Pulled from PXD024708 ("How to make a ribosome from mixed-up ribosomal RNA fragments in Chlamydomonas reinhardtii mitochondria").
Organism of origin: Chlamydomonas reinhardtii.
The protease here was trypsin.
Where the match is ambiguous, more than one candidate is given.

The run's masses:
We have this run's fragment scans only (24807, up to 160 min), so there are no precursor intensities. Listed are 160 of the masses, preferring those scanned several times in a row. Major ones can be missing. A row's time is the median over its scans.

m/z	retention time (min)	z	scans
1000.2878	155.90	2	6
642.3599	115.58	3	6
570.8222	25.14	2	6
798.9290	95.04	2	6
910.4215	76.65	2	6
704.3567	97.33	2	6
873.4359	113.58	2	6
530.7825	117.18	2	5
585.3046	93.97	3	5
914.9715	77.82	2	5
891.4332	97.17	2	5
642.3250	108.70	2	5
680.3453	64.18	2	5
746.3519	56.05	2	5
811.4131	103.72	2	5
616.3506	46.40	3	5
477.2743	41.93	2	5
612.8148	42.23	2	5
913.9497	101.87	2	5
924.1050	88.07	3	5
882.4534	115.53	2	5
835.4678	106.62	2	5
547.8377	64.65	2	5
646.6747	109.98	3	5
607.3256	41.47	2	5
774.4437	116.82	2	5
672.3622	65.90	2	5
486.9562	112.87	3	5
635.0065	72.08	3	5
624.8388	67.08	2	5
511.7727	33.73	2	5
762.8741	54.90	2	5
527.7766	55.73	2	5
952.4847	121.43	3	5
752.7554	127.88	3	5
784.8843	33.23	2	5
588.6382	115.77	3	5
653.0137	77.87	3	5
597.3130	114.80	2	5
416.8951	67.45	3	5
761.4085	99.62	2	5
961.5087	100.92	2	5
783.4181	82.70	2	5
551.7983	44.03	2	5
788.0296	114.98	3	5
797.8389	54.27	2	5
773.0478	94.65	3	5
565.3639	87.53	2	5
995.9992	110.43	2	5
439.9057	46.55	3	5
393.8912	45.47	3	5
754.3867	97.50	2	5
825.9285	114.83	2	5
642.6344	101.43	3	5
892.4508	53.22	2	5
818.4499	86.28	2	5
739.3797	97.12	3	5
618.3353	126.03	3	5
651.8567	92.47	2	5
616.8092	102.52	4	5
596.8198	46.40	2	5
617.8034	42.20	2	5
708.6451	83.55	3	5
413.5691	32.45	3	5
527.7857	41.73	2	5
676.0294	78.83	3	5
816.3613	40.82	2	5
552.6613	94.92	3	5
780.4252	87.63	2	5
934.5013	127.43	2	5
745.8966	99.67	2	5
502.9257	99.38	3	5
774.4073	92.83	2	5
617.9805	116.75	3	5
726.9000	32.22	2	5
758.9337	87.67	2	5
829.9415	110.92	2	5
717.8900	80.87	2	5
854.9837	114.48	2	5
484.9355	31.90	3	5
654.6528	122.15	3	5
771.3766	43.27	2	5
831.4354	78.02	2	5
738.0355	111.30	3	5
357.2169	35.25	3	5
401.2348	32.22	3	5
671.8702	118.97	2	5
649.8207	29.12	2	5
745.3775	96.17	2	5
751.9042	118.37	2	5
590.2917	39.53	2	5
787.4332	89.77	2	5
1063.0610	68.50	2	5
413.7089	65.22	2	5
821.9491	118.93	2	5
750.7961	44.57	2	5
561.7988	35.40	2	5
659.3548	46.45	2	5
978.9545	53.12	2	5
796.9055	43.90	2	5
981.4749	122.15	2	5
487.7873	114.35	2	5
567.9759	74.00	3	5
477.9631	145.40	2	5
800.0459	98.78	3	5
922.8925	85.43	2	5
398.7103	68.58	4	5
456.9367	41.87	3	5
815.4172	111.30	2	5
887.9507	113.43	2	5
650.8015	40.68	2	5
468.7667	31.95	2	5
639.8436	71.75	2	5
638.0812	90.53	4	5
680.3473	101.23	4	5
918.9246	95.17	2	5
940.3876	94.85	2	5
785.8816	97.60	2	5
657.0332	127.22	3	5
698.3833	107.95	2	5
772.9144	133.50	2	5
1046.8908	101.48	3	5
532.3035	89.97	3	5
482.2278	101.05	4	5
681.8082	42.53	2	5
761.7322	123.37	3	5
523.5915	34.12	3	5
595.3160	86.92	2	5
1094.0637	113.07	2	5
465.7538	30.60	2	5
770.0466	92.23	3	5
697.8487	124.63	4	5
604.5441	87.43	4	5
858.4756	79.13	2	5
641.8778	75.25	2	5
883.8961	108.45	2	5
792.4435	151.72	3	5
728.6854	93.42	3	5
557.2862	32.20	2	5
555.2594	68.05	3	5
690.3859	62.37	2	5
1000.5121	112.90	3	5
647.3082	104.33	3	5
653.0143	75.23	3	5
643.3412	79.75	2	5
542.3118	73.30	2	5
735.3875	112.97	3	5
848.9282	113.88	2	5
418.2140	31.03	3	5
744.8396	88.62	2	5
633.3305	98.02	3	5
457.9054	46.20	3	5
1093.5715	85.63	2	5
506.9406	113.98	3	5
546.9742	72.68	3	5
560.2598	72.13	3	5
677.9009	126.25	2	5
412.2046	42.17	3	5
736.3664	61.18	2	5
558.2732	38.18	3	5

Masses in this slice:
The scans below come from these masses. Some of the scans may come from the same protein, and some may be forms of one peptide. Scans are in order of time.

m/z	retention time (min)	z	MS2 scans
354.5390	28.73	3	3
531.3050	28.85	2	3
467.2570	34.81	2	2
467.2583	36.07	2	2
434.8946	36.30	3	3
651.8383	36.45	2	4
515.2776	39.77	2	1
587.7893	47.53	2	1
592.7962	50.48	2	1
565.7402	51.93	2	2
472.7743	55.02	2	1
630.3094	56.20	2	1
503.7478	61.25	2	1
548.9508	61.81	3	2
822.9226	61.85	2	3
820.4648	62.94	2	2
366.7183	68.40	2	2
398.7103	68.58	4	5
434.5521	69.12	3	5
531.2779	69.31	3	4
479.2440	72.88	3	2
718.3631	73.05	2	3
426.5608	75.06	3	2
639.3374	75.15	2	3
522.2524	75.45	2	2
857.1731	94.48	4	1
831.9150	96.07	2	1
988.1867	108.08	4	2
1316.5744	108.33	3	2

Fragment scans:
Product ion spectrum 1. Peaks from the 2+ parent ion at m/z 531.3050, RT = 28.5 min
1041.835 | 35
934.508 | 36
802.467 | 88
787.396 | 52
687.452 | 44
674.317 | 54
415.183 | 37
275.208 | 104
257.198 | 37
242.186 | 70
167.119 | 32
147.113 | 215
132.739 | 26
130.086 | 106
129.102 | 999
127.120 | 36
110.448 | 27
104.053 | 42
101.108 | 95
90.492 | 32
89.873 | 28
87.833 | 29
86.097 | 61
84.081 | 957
Putative peptide: KMDAEVLKK
Certainty: 0.99
Alternative assignments: none in contention
From: Large ribosomal subunit protein uL18 C-terminal eukaryotes domain-containing protein (CHLRE_14g621450v5, A8HP55)
Peak annotations:
mz,ion
147.113,y1
275.208,y2
802.467,y7
674.317,b6
787.396,b7
129.102,y1-18
130.086,y1-17
257.198,y2-18
101.108,a1
415.183,int DAEV
84.081,imm(K-17)
86.097,imm(L/I)
104.053,imm(M)

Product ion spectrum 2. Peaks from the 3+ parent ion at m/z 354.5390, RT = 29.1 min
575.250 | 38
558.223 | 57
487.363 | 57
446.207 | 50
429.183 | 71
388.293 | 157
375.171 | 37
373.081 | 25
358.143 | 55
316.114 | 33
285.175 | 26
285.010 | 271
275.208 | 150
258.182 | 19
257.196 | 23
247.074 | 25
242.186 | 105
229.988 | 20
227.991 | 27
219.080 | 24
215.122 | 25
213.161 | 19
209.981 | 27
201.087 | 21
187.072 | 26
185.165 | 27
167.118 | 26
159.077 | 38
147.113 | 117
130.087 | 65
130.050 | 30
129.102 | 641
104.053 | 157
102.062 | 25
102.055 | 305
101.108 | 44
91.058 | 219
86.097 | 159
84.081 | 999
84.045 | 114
Putative peptide: KMDAEVLKK
Certainty: 0.99
Alternative assignments: none in contention
From: Large ribosomal subunit protein uL18 C-terminal eukaryotes domain-containing protein (CHLRE_14g621450v5, A8HP55)
Peak annotations:
mz,ion
147.113,y1
275.208,y2
388.293,y3
487.363,y4
375.171,b3
446.207,b4
575.250,b5
129.102,y1-18
130.087,y1-17
257.196,y2-18
258.182,y2-17
358.143,b3-17
429.183,b4-17
558.223,b5-17
101.108,a1
316.114,int DAE
84.045,imm(E-18)
84.081,imm(K-17)
86.097,imm(L/I)
102.055,imm(E)
104.053,imm(M)

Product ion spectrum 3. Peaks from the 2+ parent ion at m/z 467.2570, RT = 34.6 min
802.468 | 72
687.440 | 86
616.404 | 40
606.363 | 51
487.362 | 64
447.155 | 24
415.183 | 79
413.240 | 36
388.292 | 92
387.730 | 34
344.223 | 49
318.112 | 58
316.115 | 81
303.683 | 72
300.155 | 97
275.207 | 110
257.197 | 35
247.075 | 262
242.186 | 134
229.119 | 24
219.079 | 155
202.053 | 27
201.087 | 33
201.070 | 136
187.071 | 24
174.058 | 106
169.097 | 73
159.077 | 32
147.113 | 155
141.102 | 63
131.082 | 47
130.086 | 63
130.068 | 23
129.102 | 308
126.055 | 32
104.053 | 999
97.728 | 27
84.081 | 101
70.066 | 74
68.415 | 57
Against scan 2, this peptide measures about 128.10 Da lighter. The peaks in common include scan 2's y1, y2, y3 and y4. Shifted by that mass: scan 2's b3 to 247.075 (b2 here), b4 to 318.112 (b3 here), b5 to 447.155 (b4 here).
Putative peptide: MDAEVLKK
Certainty: 0.99
Alternative assignments: none in contention
From: Large ribosomal subunit protein uL18 C-terminal eukaryotes domain-containing protein (CHLRE_14g621450v5, A8HP55)
Peak annotations:
mz,ion
147.113,y1
275.207,y2
388.292,y3
487.362,y4
616.404,y5
687.440,y6
344.223,y6^2
802.468,y7
247.075,b2
318.112,b3
447.155,b4
129.102,y1-18
130.086,y1-17
257.197,y2-18
219.079,a2
159.077,int DA-28
187.071,int DA
201.087,int AE
229.119,int EV
242.186,int LK
300.155,int AEV
316.115,int DAE
413.240,int AEVL
415.183,int DAEV
84.081,imm(K-17)
104.053,imm(M)

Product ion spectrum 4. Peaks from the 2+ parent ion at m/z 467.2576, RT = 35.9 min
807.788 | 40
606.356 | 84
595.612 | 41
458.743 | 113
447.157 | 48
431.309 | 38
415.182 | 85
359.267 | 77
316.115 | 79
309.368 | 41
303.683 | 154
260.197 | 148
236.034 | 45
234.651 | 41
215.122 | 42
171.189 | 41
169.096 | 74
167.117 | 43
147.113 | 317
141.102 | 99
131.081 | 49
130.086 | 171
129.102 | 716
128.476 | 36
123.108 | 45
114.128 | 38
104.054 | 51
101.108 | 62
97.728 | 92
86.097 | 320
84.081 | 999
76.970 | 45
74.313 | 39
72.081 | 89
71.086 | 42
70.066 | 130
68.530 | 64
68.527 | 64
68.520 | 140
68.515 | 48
Against scan 2, this peptide measures about 128.09 Da lighter. Recurring here: that scan's y1. Moved by the same mass: that scan's y3 to 260.197 (y2 here), y4 to 359.267 (y3 here).
Putative peptide: KMDAEVLK
Certainty: 0.90
Alternative assignments: none in contention
From: Large ribosomal subunit protein uL18 C-terminal eukaryotes domain-containing protein (CHLRE_14g621450v5, A8HP55)
Peak annotations:
mz,ion
147.113,y1
260.197,y2
359.267,y3
129.102,y1-18
130.086,y1-17
101.108,a1
458.743,precursor-17^2
316.115,int DAE
415.182,int DAEV
447.157,int MDAE
72.081,imm(V)
84.081,imm(K-17)
86.097,imm(L/I)
104.054,imm(M)

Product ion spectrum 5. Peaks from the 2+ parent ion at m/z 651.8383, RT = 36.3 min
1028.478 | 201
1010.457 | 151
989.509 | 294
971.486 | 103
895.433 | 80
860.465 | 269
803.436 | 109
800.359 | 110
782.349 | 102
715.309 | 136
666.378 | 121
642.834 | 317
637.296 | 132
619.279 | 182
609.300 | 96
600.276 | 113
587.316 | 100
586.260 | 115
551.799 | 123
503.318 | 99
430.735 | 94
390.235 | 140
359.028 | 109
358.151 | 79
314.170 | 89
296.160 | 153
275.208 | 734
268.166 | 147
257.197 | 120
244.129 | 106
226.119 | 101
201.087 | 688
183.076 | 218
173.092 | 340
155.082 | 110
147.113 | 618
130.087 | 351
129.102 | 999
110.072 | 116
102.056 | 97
Putative peptide: EAIEGHYIDKK
Certainty: 0.99
Alternative assignments: none in contention
From: Small ribosomal subunit protein uS17 N-terminal domain-containing protein (CHLRE_12g514500v5, A8JHC3)
Peak annotations:
mz,ion
147.113,y1
275.208,y2
390.235,y3
503.318,y4
666.378,y5
803.436,y6
860.465,y7
430.735,y7^2
989.509,y8
551.799,y9^2
587.316,y10^2
201.087,b2
314.170,b3
637.296,b6
800.359,b7
1028.478,b9
129.102,y1-18
130.087,y1-17
257.197,y2-18
971.486,y8-18
183.076,b2-18
296.160,b3-18
619.279,b6-18
782.349,b7-18
895.433,b8-18
1010.457,b9-18
102.056,a1
173.092,a2
609.300,a6
642.834,precursor-18^2
244.129,int DK
358.151,int GHY
110.072,imm(H)

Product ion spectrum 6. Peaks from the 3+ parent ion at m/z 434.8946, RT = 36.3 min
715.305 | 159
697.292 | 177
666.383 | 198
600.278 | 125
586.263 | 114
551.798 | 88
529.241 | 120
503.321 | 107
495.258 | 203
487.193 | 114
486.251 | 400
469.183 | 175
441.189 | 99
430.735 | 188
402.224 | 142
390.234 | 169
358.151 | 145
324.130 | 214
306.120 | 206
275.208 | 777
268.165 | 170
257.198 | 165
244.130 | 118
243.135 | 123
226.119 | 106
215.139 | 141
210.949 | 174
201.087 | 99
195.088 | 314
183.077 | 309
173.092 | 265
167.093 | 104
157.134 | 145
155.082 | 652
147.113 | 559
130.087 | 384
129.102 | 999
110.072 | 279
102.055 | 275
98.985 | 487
The same neutral mass as scan 5, in a different charge state and at about the same time. The peaks in common include scan 5's b2, y1, y2, y3, y4, y5, y7^2 and y9^2.
Putative peptide: EAIEGHYIDKK
Certainty: 0.99
Alternative assignments: none in contention
From: Small ribosomal subunit protein uS17 N-terminal domain-containing protein (CHLRE_12g514500v5, A8JHC3)
Peak annotations:
mz,ion
147.113,y1
275.208,y2
390.234,y3
503.321,y4
666.383,y5
402.224,y6^2
430.735,y7^2
495.258,y8^2
551.798,y9^2
201.087,b2
129.102,y1-18
130.087,y1-17
257.198,y2-18
486.251,y8-18^2
183.077,b2-18
102.055,a1
173.092,a2
167.093,int GH-28
195.088,int GH
215.139,int IE-28
243.135,int IE
244.130,int DK
306.120,int EGH-18
324.130,int EGH
358.151,int GHY
487.193,int EGHY
529.241,int HYID
110.072,imm(H)

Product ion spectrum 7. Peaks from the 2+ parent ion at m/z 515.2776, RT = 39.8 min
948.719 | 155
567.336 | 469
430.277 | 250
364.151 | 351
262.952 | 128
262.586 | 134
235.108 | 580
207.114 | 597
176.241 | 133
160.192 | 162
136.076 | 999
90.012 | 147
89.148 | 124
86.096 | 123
Putative peptide: YAEVHAAIR
Certainty: 0.99
Alternative assignments: none in contention
From: Large ribosomal subunit protein uL18 C-terminal eukaryotes domain-containing protein (CHLRE_14g621450v5, A8HP55)
Peak annotations:
mz,ion
430.277,y4
567.336,y5
235.108,b2
364.151,b3
207.114,a2
86.096,imm(L/I)
136.076,imm(Y)

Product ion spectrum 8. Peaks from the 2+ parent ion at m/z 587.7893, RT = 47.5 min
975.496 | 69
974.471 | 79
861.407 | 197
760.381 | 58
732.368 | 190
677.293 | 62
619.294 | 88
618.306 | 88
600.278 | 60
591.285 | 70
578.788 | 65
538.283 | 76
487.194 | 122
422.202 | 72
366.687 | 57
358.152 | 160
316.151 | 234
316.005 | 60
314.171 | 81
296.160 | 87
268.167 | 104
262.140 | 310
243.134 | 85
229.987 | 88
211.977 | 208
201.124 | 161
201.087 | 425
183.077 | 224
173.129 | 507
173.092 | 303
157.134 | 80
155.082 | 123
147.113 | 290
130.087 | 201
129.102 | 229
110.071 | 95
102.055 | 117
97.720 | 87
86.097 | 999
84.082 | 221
Compared with scan 6, the neutral mass is about 128.10 Da lighter. Shared peaks include scan 6's b2 and y1. Moved by the same mass, divided by the ion's charge: scan 6's y3 to 262.140 (y2 here), y5 to 538.283 (y4 here), y7^2 to 366.687 (y6^2 here).
Putative peptide: EAIEGHYIDK
Certainty: 0.99
Alternative assignments: none in contention
From: Small ribosomal subunit protein uS17 N-terminal domain-containing protein (CHLRE_12g514500v5, A8JHC3)
Peak annotations:
mz,ion
147.113,y1
262.140,y2
538.283,y4
732.368,y6
366.687,y6^2
861.407,y7
201.087,b2
314.171,b3
129.102,y1-18
130.087,y1-17
422.202,y7-18^2
183.077,b2-18
296.160,b3-18
102.055,a1
173.092,a2
578.788,precursor-18^2
243.134,int IE
358.152,int GHY
487.194,int EGHY
84.082,imm(K-17)
86.097,imm(L/I)
110.071,imm(H)

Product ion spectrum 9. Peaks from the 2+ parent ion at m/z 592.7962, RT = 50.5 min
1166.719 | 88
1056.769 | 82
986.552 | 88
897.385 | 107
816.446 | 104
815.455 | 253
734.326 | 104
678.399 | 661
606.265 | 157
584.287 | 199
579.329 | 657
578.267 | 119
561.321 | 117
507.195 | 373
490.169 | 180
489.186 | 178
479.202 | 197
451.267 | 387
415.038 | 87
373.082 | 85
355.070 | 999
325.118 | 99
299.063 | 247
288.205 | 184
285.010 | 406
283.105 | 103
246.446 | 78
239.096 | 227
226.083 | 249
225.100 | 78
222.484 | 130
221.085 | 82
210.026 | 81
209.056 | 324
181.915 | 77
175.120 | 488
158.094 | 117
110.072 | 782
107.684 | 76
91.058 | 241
Putative peptide: (pyro)-QNGSHVQYLR
Certainty: 0.98
Alternative assignments: none in contention
From: 50S ribosomal protein L14 (CHLRE_12g550650v5, A8IYH4)
Peak annotations:
mz,ion
175.120,y1
288.205,y2
451.267,y3
579.329,y4
678.399,y5
815.455,y6
226.083,b2
283.105,b3
507.195,b5
606.265,b6
734.326,b7
897.385,b8
158.094,y1-17
561.321,y4-18
209.056,b2-17
489.186,b5-18
490.169,b5-17
479.202,a5
578.267,a6
584.287,precursor-17^2
225.100,int SH
110.072,imm(H)

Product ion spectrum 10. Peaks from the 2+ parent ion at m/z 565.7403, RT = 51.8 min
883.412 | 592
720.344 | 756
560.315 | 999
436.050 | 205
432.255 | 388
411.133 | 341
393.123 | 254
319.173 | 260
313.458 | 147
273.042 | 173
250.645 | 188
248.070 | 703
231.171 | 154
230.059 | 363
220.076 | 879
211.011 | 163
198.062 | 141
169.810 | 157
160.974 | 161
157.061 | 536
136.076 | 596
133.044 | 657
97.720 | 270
Putative peptide: C(cam)SYC(cam)GALSGR
Certainty: 0.99
Alternative assignments: none in contention
From: Uncharacterized protein (CHLRE_12g558750v5, A8JGW4)
Peak annotations:
mz,ion
319.173,y3
432.255,y4
560.315,y6
720.344,y7
883.412,y8
248.070,b2
411.133,b3
230.059,b2-18
393.123,b3-18
133.044,a1
220.076,a2
136.076,imm(Y)

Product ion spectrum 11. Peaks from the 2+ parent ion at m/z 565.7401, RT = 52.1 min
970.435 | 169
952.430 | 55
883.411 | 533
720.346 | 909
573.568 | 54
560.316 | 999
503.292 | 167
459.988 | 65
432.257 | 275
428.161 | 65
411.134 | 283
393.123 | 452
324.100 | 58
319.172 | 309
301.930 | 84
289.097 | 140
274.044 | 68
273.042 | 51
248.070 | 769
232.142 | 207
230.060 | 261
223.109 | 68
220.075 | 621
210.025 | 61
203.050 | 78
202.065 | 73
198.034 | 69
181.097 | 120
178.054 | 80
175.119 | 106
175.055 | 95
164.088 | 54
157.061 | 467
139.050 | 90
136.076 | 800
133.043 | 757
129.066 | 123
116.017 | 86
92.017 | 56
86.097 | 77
The same precursor as scan 10 and at about the same time. Recurring here: scan 10's b2, b3, y3, y4, y6, y7 and y8.
Putative peptide: C(cam)SYC(cam)GALSGR
Certainty: 0.99
Alternative assignments: none in contention
From: Uncharacterized protein (CHLRE_12g558750v5, A8JGW4)
Peak annotations:
mz,ion
175.119,y1
232.142,y2
319.172,y3
432.257,y4
503.292,y5
560.316,y6
720.346,y7
883.411,y8
970.435,y9
248.070,b2
411.134,b3
952.430,y9-18
230.060,b2-18
393.123,b3-18
133.043,a1
220.075,a2
129.066,int GA
289.097,int C(cam)GA
324.100,int YC(cam)
86.097,imm(L/I)
136.076,imm(Y)

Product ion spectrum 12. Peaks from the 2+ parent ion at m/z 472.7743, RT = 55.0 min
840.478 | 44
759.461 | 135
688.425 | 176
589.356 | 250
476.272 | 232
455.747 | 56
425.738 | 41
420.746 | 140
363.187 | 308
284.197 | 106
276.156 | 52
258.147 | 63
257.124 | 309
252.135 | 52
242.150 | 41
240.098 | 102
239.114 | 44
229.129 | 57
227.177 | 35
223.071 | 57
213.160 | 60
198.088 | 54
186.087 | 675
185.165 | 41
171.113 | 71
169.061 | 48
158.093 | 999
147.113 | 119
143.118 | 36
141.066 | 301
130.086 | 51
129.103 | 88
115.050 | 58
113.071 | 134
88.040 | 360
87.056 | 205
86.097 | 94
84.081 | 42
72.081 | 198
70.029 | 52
Putative peptide: NAAVLLSEK
Certainty: 0.99
Alternative assignments: none in contention
From: 50S ribosomal protein L14 (CHLRE_12g550650v5, A8IYH4)
Peak annotations:
mz,ion
147.113,y1
276.156,y2
363.187,y3
476.272,y4
589.356,y5
688.425,y6
759.461,y7
186.087,b2
257.124,b3
129.103,y1-18
130.086,y1-17
258.147,y2-18
169.061,b2-17
239.114,b3-18
240.098,b3-17
87.056,a1
158.093,a2
229.129,a3
143.118,int AV-28
171.113,int AV
185.165,int VL-28
213.160,int VL
227.177,int LL
242.150,int AAV
284.197,int AVL
72.081,imm(V)
84.081,imm(K-17)
86.097,imm(L/I)

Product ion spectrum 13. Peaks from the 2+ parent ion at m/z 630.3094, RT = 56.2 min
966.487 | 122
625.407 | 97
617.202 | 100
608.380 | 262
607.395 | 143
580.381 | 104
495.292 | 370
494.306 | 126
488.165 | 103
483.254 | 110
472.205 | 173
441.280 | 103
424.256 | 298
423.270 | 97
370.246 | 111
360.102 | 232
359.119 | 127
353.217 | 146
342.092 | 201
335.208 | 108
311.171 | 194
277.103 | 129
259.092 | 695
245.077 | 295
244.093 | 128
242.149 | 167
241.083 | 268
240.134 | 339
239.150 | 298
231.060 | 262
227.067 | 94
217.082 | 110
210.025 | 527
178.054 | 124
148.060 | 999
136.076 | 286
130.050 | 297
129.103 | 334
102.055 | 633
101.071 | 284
Putative peptide: QKLAALQDDEE
Certainty: 0.99
Alternative assignments: none in contention
From: Large ribosomal subunit protein uL18 C-terminal eukaryotes domain-containing protein (CHLRE_14g621450v5, A8HP55)
Peak annotations:
mz,ion
148.060,y1
277.103,y2
370.246,b3
441.280,b4
625.407,b6
130.050,y1-18
259.092,y2-18
617.202,y5-18
239.150,b2-18
240.134,b2-17
353.217,b3-17
423.270,b4-18
424.256,b4-17
494.306,b5-18
495.292,b5-17
607.395,b6-18
608.380,b6-17
966.487,b9-17
483.254,b9-18^2
101.071,a1
217.082,int DE-28
227.067,int DE-18
231.060,int DD
242.149,int LQ
244.093,int QD
245.077,int DE
342.092,int DDE-18
359.119,int QDD
360.102,int DDE
472.205,int LQDD
488.165,int QDDE
102.055,imm(E)

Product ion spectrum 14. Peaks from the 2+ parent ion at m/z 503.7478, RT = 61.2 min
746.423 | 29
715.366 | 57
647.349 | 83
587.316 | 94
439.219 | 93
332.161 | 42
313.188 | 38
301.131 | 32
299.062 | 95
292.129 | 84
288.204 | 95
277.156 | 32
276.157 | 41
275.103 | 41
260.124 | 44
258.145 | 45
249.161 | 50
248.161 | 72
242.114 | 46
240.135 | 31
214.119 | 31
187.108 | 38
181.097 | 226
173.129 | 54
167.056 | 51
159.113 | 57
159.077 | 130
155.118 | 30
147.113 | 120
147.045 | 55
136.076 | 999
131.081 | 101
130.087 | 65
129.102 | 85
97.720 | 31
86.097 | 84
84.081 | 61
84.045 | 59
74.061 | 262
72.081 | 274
Putative peptide: YQYIYEK
Certainty: 0.95
Alternative assignments: none in contention
From: Uncharacterized protein (CHLRE_06g251000v5, A8HYQ6)
Peak annotations:
mz,ion
147.113,y1
276.157,y2
439.219,y3
715.366,y5
292.129,b2
129.102,y1-18
130.087,y1-17
258.145,y2-18
275.103,b2-17
249.161,int YI-28
277.156,int YI
84.045,imm(E-18)
84.081,imm(K-17)
86.097,imm(L/I)
136.076,imm(Y)

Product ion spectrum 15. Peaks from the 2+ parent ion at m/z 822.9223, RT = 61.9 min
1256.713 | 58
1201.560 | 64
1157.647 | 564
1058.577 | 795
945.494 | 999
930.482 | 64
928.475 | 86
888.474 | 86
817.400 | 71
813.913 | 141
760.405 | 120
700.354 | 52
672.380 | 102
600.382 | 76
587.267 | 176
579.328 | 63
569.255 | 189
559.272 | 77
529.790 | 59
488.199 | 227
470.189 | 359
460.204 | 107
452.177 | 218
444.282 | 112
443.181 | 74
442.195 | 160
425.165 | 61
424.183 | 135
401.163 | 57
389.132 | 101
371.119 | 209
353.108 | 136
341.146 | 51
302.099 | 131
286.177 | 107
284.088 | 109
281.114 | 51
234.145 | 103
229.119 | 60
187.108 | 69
Putative peptide: EGDSVVIGQC(cam)RPLSK
Certainty: 0.99
Alternative assignments: none in contention
From: Small ribosomal subunit protein uS17 N-terminal domain-containing protein (CHLRE_12g514500v5, A8JHC3)
Peak annotations:
mz,ion
234.145,y2
444.282,y4
600.382,y5
760.405,y6
888.474,y7
945.494,y8
1058.577,y9
529.790,y9^2
1157.647,y10
579.328,y10^2
1256.713,y11
672.380,y12^2
302.099,b3
389.132,b4
488.199,b5
587.267,b6
700.354,b7
1201.560,b11
928.475,y8-17
284.088,b3-18
371.119,b4-18
470.189,b5-18
569.255,b6-18
460.204,a5
559.272,a6
813.913,precursor-18^2
187.108,int SV
286.177,int SVV

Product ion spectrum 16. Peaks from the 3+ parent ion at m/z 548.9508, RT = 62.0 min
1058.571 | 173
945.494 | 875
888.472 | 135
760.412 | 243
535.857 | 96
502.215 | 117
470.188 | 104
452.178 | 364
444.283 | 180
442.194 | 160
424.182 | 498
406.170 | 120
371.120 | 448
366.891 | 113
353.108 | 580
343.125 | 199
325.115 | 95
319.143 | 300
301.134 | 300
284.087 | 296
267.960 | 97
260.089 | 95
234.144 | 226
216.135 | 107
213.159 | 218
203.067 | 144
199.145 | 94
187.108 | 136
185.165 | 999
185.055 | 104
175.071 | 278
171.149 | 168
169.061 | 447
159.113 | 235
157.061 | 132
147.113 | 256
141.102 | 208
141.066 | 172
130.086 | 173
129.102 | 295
The same neutral mass as scan 15, at another charge and at about the same time. The peaks in common include scan 15's y2, y4, y6, y7, y8 and y9.
Putative peptide: EGDSVVIGQC(cam)RPLSK
Certainty: 0.99
Alternative assignments: none in contention
From: Small ribosomal subunit protein uS17 N-terminal domain-containing protein (CHLRE_12g514500v5, A8JHC3)
Peak annotations:
mz,ion
147.113,y1
234.144,y2
444.283,y4
760.412,y6
888.472,y7
945.494,y8
1058.571,y9
129.102,y1-18
130.086,y1-17
216.135,y2-18
169.061,b2-18
284.087,b3-18
371.120,b4-18
470.188,b5-18
260.089,int GDS
502.215,int GQC(cam)R

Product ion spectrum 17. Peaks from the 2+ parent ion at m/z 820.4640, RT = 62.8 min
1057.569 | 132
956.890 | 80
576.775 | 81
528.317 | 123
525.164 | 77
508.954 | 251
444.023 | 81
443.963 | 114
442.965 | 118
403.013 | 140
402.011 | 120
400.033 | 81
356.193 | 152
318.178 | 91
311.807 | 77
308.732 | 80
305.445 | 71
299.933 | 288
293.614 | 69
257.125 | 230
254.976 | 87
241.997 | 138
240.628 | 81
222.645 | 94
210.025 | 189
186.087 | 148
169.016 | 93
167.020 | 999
Putative peptide: NAAVLLSEKGQPIGNK picked at isotope +1
Certainty: 0.90
Alternative assignments: none in contention
From: 50S ribosomal protein L14 (CHLRE_12g550650v5, A8IYH4)
Peak annotations:
mz,ion
318.178,y3
528.317,y5
1057.569,y10
186.087,b2
257.125,b3
356.193,b4

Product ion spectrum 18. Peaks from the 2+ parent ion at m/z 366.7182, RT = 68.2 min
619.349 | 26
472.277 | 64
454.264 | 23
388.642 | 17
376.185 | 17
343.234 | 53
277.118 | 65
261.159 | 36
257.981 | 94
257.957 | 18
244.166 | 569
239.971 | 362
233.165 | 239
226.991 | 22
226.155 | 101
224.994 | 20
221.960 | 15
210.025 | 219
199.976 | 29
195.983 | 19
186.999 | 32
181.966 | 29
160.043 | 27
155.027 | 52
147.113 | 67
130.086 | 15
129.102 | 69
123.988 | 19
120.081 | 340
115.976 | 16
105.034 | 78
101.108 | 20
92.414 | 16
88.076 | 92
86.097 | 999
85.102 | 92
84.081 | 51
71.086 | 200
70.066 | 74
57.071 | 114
Putative peptide: no peptide assigned

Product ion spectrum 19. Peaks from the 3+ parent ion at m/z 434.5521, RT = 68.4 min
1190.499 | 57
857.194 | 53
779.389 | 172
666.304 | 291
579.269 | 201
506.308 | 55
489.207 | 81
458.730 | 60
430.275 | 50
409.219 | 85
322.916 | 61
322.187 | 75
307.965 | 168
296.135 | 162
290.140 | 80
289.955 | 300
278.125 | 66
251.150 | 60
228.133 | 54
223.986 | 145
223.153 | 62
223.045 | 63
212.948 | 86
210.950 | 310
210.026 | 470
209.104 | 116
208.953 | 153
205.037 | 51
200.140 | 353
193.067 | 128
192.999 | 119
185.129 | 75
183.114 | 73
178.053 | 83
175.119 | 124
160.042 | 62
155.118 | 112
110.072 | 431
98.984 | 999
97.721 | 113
Putative peptide: NISAHISPC(cam)FR
Certainty: 0.99
Alternative assignments: none in contention
From: Small ribosomal subunit protein uS17 N-terminal domain-containing protein (CHLRE_12g514500v5, A8JHC3)
Peak annotations:
mz,ion
175.119,y1
322.187,y2
579.269,y4
290.140,y4^2
666.304,y5
779.389,y6
458.730,y7^2
228.133,b2
200.140,a2
278.125,int SAH-18
296.135,int SAH
409.219,int ISAH
110.072,imm(H)

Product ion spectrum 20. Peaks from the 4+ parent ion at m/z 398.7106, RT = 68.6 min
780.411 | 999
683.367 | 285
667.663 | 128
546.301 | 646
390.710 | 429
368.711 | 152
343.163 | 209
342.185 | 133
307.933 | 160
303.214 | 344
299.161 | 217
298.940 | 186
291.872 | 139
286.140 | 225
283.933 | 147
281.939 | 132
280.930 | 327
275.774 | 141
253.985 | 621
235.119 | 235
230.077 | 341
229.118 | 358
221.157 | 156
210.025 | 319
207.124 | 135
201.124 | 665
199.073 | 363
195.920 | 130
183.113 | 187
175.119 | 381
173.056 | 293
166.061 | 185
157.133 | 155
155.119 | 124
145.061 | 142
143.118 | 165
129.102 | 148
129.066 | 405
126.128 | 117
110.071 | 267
Putative peptide: GALDGGLDIPHNEKR
Certainty: 0.90
Alternative assignments: none in contention
From: Large ribosomal subunit protein uL18 C-terminal eukaryotes domain-containing protein (CHLRE_14g621450v5, A8HP55)
Peak annotations:
mz,ion
175.119,y1
303.214,y2
546.301,y4
342.185,y5^2
780.411,y6
390.710,y6^2
129.066,b2
230.077,int DGG
286.140,int LDG
343.163,int LDGG
110.071,imm(H)

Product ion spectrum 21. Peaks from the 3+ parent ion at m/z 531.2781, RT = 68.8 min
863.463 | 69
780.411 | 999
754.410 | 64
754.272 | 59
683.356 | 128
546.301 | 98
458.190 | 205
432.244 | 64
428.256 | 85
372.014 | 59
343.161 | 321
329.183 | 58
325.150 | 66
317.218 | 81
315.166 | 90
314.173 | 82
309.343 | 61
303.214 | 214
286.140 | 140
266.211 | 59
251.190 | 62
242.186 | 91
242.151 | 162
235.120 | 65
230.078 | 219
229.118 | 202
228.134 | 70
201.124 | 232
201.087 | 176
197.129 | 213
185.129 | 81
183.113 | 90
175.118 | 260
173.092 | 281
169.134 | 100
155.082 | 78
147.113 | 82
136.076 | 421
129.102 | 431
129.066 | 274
The same neutral mass as scan 20, in a different charge state and at about the same time. The peaks in common include scan 20's b2, y1, y2, y4 and y6.
Putative peptide: GALDGGLDIPHNEKR
Certainty: 0.99
Alternative assignments: none in contention
From: Large ribosomal subunit protein uL18 C-terminal eukaryotes domain-containing protein (CHLRE_14g621450v5, A8HP55)
Peak annotations:
mz,ion
175.118,y1
303.214,y2
546.301,y4
683.356,y5
780.411,y6
129.066,b2
242.151,b3
228.134,int GGL
230.078,int DGG
286.140,int LDG
343.161,int LDGG

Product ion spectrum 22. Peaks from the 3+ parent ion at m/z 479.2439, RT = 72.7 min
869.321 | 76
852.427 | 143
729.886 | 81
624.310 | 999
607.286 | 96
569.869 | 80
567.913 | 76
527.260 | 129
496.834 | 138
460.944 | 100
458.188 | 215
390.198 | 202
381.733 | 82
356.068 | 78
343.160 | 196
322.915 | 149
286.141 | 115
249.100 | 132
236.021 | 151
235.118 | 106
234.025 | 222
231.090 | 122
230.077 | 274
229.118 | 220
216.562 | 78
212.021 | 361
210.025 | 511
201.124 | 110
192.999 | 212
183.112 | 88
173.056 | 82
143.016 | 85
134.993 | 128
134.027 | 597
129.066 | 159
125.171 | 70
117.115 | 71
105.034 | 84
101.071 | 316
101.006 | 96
Relative to scan 21, this peptide measures about 156.10 Da lighter. Recurring here: scan 21's b2. Shifted by that mass: that scan's y4 to 390.198 (y3 here), y5 to 527.260 (y4 here), y6 to 624.310 (y5 here).
Putative peptide: GALDGGLDIPHNEK
Certainty: 0.90
Alternative assignments: none in contention
From: Large ribosomal subunit protein uL18 C-terminal eukaryotes domain-containing protein (CHLRE_14g621450v5, A8HP55)
Peak annotations:
mz,ion
390.198,y3
527.260,y4
624.310,y5
852.427,y7
129.066,b2
607.286,y5-17
101.071,a2
230.077,int DGG
286.141,int LDG
343.160,int LDGG

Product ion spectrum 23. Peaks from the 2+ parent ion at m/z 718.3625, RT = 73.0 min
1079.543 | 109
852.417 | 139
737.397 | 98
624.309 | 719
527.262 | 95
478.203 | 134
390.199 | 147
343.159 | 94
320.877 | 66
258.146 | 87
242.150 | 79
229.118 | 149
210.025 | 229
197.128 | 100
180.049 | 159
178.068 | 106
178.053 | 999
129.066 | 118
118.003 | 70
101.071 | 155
The same neutral mass as scan 22, in a different charge state and at about the same time. Recurring here: that scan's b2, y3, y4, y5 and y7.
Putative peptide: GALDGGLDIPHNEK
Certainty: 0.99
Alternative assignments: none in contention
From: Large ribosomal subunit protein uL18 C-terminal eukaryotes domain-containing protein (CHLRE_14g621450v5, A8HP55)
Peak annotations:
mz,ion
390.199,y3
527.262,y4
624.309,y5
737.397,y6
852.417,y7
1079.543,y10
129.066,b2
242.150,b3
258.146,y2-18
101.071,a2
229.118,int LD
343.159,int LDGG
478.203,int PHNE

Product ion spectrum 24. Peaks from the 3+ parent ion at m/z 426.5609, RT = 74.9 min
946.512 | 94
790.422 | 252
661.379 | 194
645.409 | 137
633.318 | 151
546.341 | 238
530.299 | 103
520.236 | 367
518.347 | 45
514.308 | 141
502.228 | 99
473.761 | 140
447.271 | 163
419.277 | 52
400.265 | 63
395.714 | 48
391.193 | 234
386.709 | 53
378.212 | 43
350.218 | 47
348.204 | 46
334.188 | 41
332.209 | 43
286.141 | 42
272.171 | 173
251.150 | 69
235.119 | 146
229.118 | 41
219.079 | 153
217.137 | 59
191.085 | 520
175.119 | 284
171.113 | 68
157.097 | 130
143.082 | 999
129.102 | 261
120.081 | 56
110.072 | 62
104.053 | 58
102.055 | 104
Putative peptide: SMLGVEFNKPR
Certainty: 0.99
Alternative assignments: none in contention
From: 50S ribosomal protein L14 (CHLRE_12g550650v5, A8IYH4)
Peak annotations:
mz,ion
175.119,y1
272.171,y2
400.265,y3
514.308,y4
661.379,y5
790.422,y6
395.714,y6^2
946.512,y8
473.761,y8^2
530.299,y9^2
219.079,b2
386.709,y6-18^2
191.085,a2
286.141,int GVE
102.055,imm(E)
104.053,imm(M)
120.081,imm(F)
Another precursor seems to contribute: VPHLVVIETDR [z=3] - b3 334.188, y3 391.193, b4 447.271, y4 520.236, b5 546.341, y5 633.318, b6 645.409

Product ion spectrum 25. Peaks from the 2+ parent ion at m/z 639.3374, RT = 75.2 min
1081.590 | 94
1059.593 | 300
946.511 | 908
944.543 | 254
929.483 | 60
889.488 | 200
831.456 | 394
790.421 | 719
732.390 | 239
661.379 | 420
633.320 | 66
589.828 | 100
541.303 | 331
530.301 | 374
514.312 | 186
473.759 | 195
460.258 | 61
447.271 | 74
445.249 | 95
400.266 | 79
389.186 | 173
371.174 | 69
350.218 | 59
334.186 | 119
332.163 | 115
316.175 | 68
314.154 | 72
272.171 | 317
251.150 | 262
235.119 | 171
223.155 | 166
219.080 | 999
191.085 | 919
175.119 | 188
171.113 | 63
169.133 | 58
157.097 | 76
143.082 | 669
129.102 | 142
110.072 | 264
The same neutral mass as scan 24, in a different charge state and at about the same time. Shared peaks include scan 24's y2, y3, y4, y5, y6, y8, y8^2 and y9^2.
Putative peptide: SMLGVEFNKPR
Certainty: 0.99
Alternative assignments: none in contention
From: 50S ribosomal protein L14 (CHLRE_12g550650v5, A8IYH4)
Peak annotations:
mz,ion
175.119,y1
272.171,y2
400.266,y3
514.312,y4
661.379,y5
790.421,y6
889.488,y7
445.249,y7^2
946.511,y8
473.759,y8^2
1059.593,y9
530.301,y9^2
219.080,b2
332.163,b3
389.186,b4
929.483,y8-17
314.154,b3-18
371.174,b4-18
191.085,a2
129.102,int GV-28
157.097,int GV
171.113,int LG
Another precursor seems to contribute: VPHLVVIETDR [z=2] - b3 334.186, b4 447.271, y5 633.320, y6 732.390, y7 831.456, y8 944.543

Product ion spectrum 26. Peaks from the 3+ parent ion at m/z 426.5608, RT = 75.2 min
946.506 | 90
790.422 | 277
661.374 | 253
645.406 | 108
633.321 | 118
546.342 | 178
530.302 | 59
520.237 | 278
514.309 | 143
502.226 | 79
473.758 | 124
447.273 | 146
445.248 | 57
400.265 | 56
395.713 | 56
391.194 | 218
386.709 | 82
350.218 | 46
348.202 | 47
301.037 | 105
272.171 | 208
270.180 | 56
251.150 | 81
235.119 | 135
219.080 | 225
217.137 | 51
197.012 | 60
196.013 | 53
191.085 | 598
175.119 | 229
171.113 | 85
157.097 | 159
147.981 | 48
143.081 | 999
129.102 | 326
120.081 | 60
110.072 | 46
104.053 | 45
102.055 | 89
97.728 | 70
Same precursor as scan 24 and at about the same time. The peaks in common include scan 24's y3, y4, y5, y6, y6^2, y8, y8^2 and y9^2.
Putative peptide: SMLGVEFNKPR
Certainty: 0.99
Alternative assignments: none in contention
From: 50S ribosomal protein L14 (CHLRE_12g550650v5, A8IYH4)
Peak annotations:
mz,ion
175.119,y1
272.171,y2
400.265,y3
514.309,y4
661.374,y5
790.422,y6
395.713,y6^2
445.248,y7^2
946.506,y8
473.758,y8^2
530.302,y9^2
219.080,b2
386.709,y6-18^2
191.085,a2
129.102,int GV-28
157.097,int GV
171.113,int LG
270.180,int LGV
102.055,imm(E)
104.053,imm(M)
120.081,imm(F)
Another precursor seems to contribute: VPHLVVIETDR [z=3] - y3 391.194, b4 447.273, y4 520.237, b5 546.342, y5 633.321, b6 645.406

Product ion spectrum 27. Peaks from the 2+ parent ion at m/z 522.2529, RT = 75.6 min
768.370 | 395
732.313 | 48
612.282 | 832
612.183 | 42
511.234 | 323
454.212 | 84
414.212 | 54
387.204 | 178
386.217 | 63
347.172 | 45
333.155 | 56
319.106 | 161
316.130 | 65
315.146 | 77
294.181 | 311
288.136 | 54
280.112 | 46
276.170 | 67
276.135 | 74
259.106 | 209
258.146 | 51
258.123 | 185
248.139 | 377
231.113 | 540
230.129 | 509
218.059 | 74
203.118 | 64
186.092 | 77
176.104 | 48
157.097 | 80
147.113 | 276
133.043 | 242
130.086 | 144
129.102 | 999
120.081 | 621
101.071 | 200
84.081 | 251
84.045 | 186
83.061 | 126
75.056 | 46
Putative peptide: QFGVTGC(cam)FK
Certainty: 0.99
Alternative assignments: none in contention
From: Small ribosomal subunit protein uS17 N-terminal domain-containing protein (CHLRE_12g514500v5, A8JHC3)
Peak annotations:
mz,ion
147.113,y1
294.181,y2
454.212,y3
511.234,y4
612.282,y5
768.370,y7
276.135,b2
333.155,b3
129.102,y1-18
130.086,y1-17
276.170,y2-18
347.172,y6-18^2
258.123,b2-18
259.106,b2-17
315.146,b3-18
316.130,b3-17
414.212,b4-18
732.313,b7-18
101.071,a1
248.139,a2
157.097,int GV
218.059,int GC(cam)
258.146,int GVT
319.106,int TGC(cam)
84.045,imm(Q-17)
84.081,imm(K-17)
120.081,imm(F)
133.043,imm(C(cam))

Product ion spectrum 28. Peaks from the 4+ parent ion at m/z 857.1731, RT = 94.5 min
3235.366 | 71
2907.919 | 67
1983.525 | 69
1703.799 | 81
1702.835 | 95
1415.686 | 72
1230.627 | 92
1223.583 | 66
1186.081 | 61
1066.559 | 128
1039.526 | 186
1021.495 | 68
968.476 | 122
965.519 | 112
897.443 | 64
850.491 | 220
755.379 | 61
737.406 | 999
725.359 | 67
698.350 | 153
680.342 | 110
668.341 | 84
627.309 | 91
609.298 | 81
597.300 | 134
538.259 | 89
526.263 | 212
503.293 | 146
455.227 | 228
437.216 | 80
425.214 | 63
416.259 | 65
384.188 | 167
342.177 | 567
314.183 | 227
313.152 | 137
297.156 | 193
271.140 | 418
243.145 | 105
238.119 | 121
Putative peptide: (ac)-AAAGAAAAPATPTEAASQPTPRPDHGHGHSPGSAIR
Certainty: 0.60
Alternative assignments: other, 0.40
From: HPP transmembrane region domain-containing protein (CHLRE_11g467679v5, A0A2K3D7N3), if the peptide is right
Peak annotations:
mz,ion
503.293,y5
313.152,b4
384.188,b5
455.227,b6
526.263,b7
597.300,b8
243.145,y5-18^2
1223.583,y24-17^2
238.119,b3-18
437.216,b6-18
271.140,int AAGA

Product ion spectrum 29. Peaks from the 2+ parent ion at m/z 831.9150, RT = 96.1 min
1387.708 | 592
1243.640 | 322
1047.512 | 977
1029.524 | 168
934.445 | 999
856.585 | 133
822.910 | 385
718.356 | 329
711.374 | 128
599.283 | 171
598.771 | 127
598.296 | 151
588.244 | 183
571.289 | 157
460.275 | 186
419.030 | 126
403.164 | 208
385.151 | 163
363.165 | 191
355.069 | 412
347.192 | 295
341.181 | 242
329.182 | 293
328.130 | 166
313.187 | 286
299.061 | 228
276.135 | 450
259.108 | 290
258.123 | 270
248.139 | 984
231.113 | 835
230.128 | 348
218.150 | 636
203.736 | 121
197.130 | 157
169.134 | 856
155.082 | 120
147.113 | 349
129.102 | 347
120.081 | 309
Putative peptide: QFSGPVLTDEEIEAK
Certainty: 0.99
Alternative assignments: none in contention
From: Uncharacterized protein (CHLRE_06g251000v5, A8HYQ6)
Peak annotations:
mz,ion
147.113,y1
218.150,y2
347.192,y3
460.275,y4
718.356,y6
934.445,y8
1047.512,y9
1243.640,y11
1387.708,y13
276.135,b2
363.165,b3
129.102,y1-18
329.182,y3-18
1029.524,y9-18
258.123,b2-18
259.108,b2-17
403.164,b4-17
598.296,b6-18
599.283,b6-17
711.374,b7-18
248.139,a2
822.910,precursor-18^2
155.082,int GP
169.134,int PV-28
197.130,int PV
341.181,int SGPV
120.081,imm(F)

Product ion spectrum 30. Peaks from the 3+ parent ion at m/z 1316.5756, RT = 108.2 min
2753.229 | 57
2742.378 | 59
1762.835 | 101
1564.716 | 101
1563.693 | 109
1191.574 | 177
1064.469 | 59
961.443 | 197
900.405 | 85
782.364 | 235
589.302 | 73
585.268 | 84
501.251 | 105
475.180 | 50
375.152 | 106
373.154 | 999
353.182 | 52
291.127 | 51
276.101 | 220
Putative peptide: NQM(ox)FSGAAGNSAC(cam)TGQC(cam)VEQAPTPPASSYPAEYKPPC(cam) picked at isotope +1
Certainty: 0.50
Alternative assignments: other, 0.50
From: Uncharacterized protein (CHLRE_12g558750v5, A8JGW4), if the peptide is right
Peak annotations:
mz,ion
276.101,y2
373.154,y3
501.251,y4
961.443,y8
1563.693,y14
782.364,y14^2
353.182,int PPAS
589.302,int PAEYK

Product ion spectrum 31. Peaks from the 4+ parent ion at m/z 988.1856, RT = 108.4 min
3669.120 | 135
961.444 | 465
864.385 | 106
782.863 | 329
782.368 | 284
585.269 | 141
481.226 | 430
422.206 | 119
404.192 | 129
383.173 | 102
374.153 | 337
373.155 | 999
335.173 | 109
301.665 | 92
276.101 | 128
Putative peptide: NQM(ox)FSGAAGNSAC(cam)TGQC(cam)VEQAPTPPASSYPAEYKPPC(cam) picked at isotope +3
Certainty: 0.40
Alternative assignments: NQMFSGAAGNSAC(cam)TGQC(cam)VEQAP(ox)TPPASSYPAEYKPPC(cam) picked at isotope +3, 0.10; other, 0.50
From: Uncharacterized protein (CHLRE_12g558750v5, A8JGW4), if the peptide is right
Peak annotations under the best match:
mz,ion
276.101,y2
373.155,y3
864.385,y7
961.444,y8
481.226,y8^2
782.368,y14^2
782.863,y14^2 13C

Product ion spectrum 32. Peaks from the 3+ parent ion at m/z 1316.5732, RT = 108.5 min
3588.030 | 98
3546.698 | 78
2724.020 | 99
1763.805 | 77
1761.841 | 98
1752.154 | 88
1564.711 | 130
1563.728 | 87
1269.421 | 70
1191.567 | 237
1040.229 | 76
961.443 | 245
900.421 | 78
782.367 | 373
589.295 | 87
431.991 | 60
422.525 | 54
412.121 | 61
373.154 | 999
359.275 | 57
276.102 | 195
Putative peptide: NQM(ox)FSGAAGNSAC(cam)TGQC(cam)VEQAPTPPASSYPAEYKPPC(cam) picked at isotope +1
Certainty: 0.55
Alternative assignments: other, 0.45
From: Uncharacterized protein (CHLRE_12g558750v5, A8JGW4), if the peptide is right
Peak annotations:
mz,ion
276.102,y2
373.154,y3
961.443,y8
1563.728,y14
782.367,y14^2
1761.841,y16

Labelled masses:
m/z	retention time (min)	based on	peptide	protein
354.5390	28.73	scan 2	KMDAEVLKK	Large ribosomal subunit protein uL18 C-terminal eukaryotes domain-containing protein (A8HP55)
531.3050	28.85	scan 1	KMDAEVLKK	Large ribosomal subunit protein uL18 C-terminal eukaryotes domain-containing protein (A8HP55)
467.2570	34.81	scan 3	MDAEVLKK	Large ribosomal subunit protein uL18 C-terminal eukaryotes domain-containing protein (A8HP55)
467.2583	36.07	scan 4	KMDAEVLK	Large ribosomal subunit protein uL18 C-terminal eukaryotes domain-containing protein (A8HP55)
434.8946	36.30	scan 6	EAIEGHYIDKK	Small ribosomal subunit protein uS17 N-terminal domain-containing protein (A8JHC3)
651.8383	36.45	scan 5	EAIEGHYIDKK	Small ribosomal subunit protein uS17 N-terminal domain-containing protein (A8JHC3)
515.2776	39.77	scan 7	YAEVHAAIR	Large ribosomal subunit protein uL18 C-terminal eukaryotes domain-containing protein (A8HP55)
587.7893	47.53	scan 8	EAIEGHYIDK	Small ribosomal subunit protein uS17 N-terminal domain-containing protein (A8JHC3)
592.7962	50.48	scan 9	(pyro)-QNGSHVQYLR	50S ribosomal protein L14 (A8IYH4)
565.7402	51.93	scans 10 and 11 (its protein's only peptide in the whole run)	C(cam)SYC(cam)GALSGR	Uncharacterized protein (A8JGW4) (rests on one peptide)
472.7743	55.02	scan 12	NAAVLLSEK	50S ribosomal protein L14 (A8IYH4)
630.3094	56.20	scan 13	QKLAALQDDEE	Large ribosomal subunit protein uL18 C-terminal eukaryotes domain-containing protein (A8HP55)
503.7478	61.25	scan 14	YQYIYEK	Uncharacterized protein (A8HYQ6)
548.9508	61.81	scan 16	EGDSVVIGQC(cam)RPLSK	Small ribosomal subunit protein uS17 N-terminal domain-containing protein (A8JHC3)
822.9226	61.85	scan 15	EGDSVVIGQC(cam)RPLSK	Small ribosomal subunit protein uS17 N-terminal domain-containing protein (A8JHC3)
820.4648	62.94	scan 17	NAAVLLSEKGQPIGNK picked at isotope +1	50S ribosomal protein L14 (A8IYH4)
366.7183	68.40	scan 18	unlabelled	-
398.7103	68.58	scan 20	GALDGGLDIPHNEKR	Large ribosomal subunit protein uL18 C-terminal eukaryotes domain-containing protein (A8HP55)
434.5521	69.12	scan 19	NISAHISPC(cam)FR	Small ribosomal subunit protein uS17 N-terminal domain-containing protein (A8JHC3)
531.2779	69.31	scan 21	GALDGGLDIPHNEKR	Large ribosomal subunit protein uL18 C-terminal eukaryotes domain-containing protein (A8HP55)
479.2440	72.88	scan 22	GALDGGLDIPHNEK	Large ribosomal subunit protein uL18 C-terminal eukaryotes domain-containing protein (A8HP55)
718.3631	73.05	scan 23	GALDGGLDIPHNEK	Large ribosomal subunit protein uL18 C-terminal eukaryotes domain-containing protein (A8HP55)
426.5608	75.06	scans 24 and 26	SMLGVEFNKPR	50S ribosomal protein L14 (A8IYH4)
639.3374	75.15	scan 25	SMLGVEFNKPR	50S ribosomal protein L14 (A8IYH4)
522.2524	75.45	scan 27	QFGVTGC(cam)FK	Small ribosomal subunit protein uS17 N-terminal domain-containing protein (A8JHC3)
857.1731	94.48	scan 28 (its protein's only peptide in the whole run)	(ac)-AAAGAAAAPATPTEAASQPTPRPDHGHGHSPGSAIR (uncertain)	HPP transmembrane region domain-containing protein (A0A2K3D7N3), if the peptide is right (rests on one peptide)
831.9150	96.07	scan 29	QFSGPVLTDEEIEAK	Uncharacterized protein (A8HYQ6)
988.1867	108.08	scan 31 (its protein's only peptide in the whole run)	NQM(ox)FSGAAGNSAC(cam)TGQC(cam)VEQAPTPPASSYPAEYKPPC(cam) picked at isotope +3 (only a guess)	Uncharacterized protein (A8JGW4), if the peptide is right (rests on one peptide)
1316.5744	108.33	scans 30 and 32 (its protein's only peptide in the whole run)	NQM(ox)FSGAAGNSAC(cam)TGQC(cam)VEQAPTPPASSYPAEYKPPC(cam) picked at isotope +1 (uncertain)	Uncharacterized protein (A8JGW4), if the peptide is right (rests on one peptide)

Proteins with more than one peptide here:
- Scans 1, 2, 3, 4, 7, 13, 20, 21, 22 and 23: 7 peptides of Large ribosomal subunit protein uL18 C-terminal eukaryotes domain-containing protein (CHLRE_14g621450v5, A8HP55). These scans cover residues 165-179, 189-197, 240-248 and 283-293 of its 293 residues.
- Scans 5, 6, 8, 15, 16, 19 and 27: 5 peptides of Small ribosomal subunit protein uS17 N-terminal domain-containing protein (CHLRE_12g514500v5, A8JHC3). These scans cover residues 12-20, 47-57, 106-116 and 119-133 of its 156 residues.
- Scans 9, 12, 17, 24, 25 and 26: 4 peptides of 50S ribosomal protein L14 (CHLRE_12g550650v5, A8IYH4). These scans cover residues 70-95 and 98-108 of its 120 residues.
- Scans 14 and 29: 2 peptides of Uncharacterized protein (CHLRE_06g251000v5, A8HYQ6). These scans cover residues 232-253 of its 317 residues.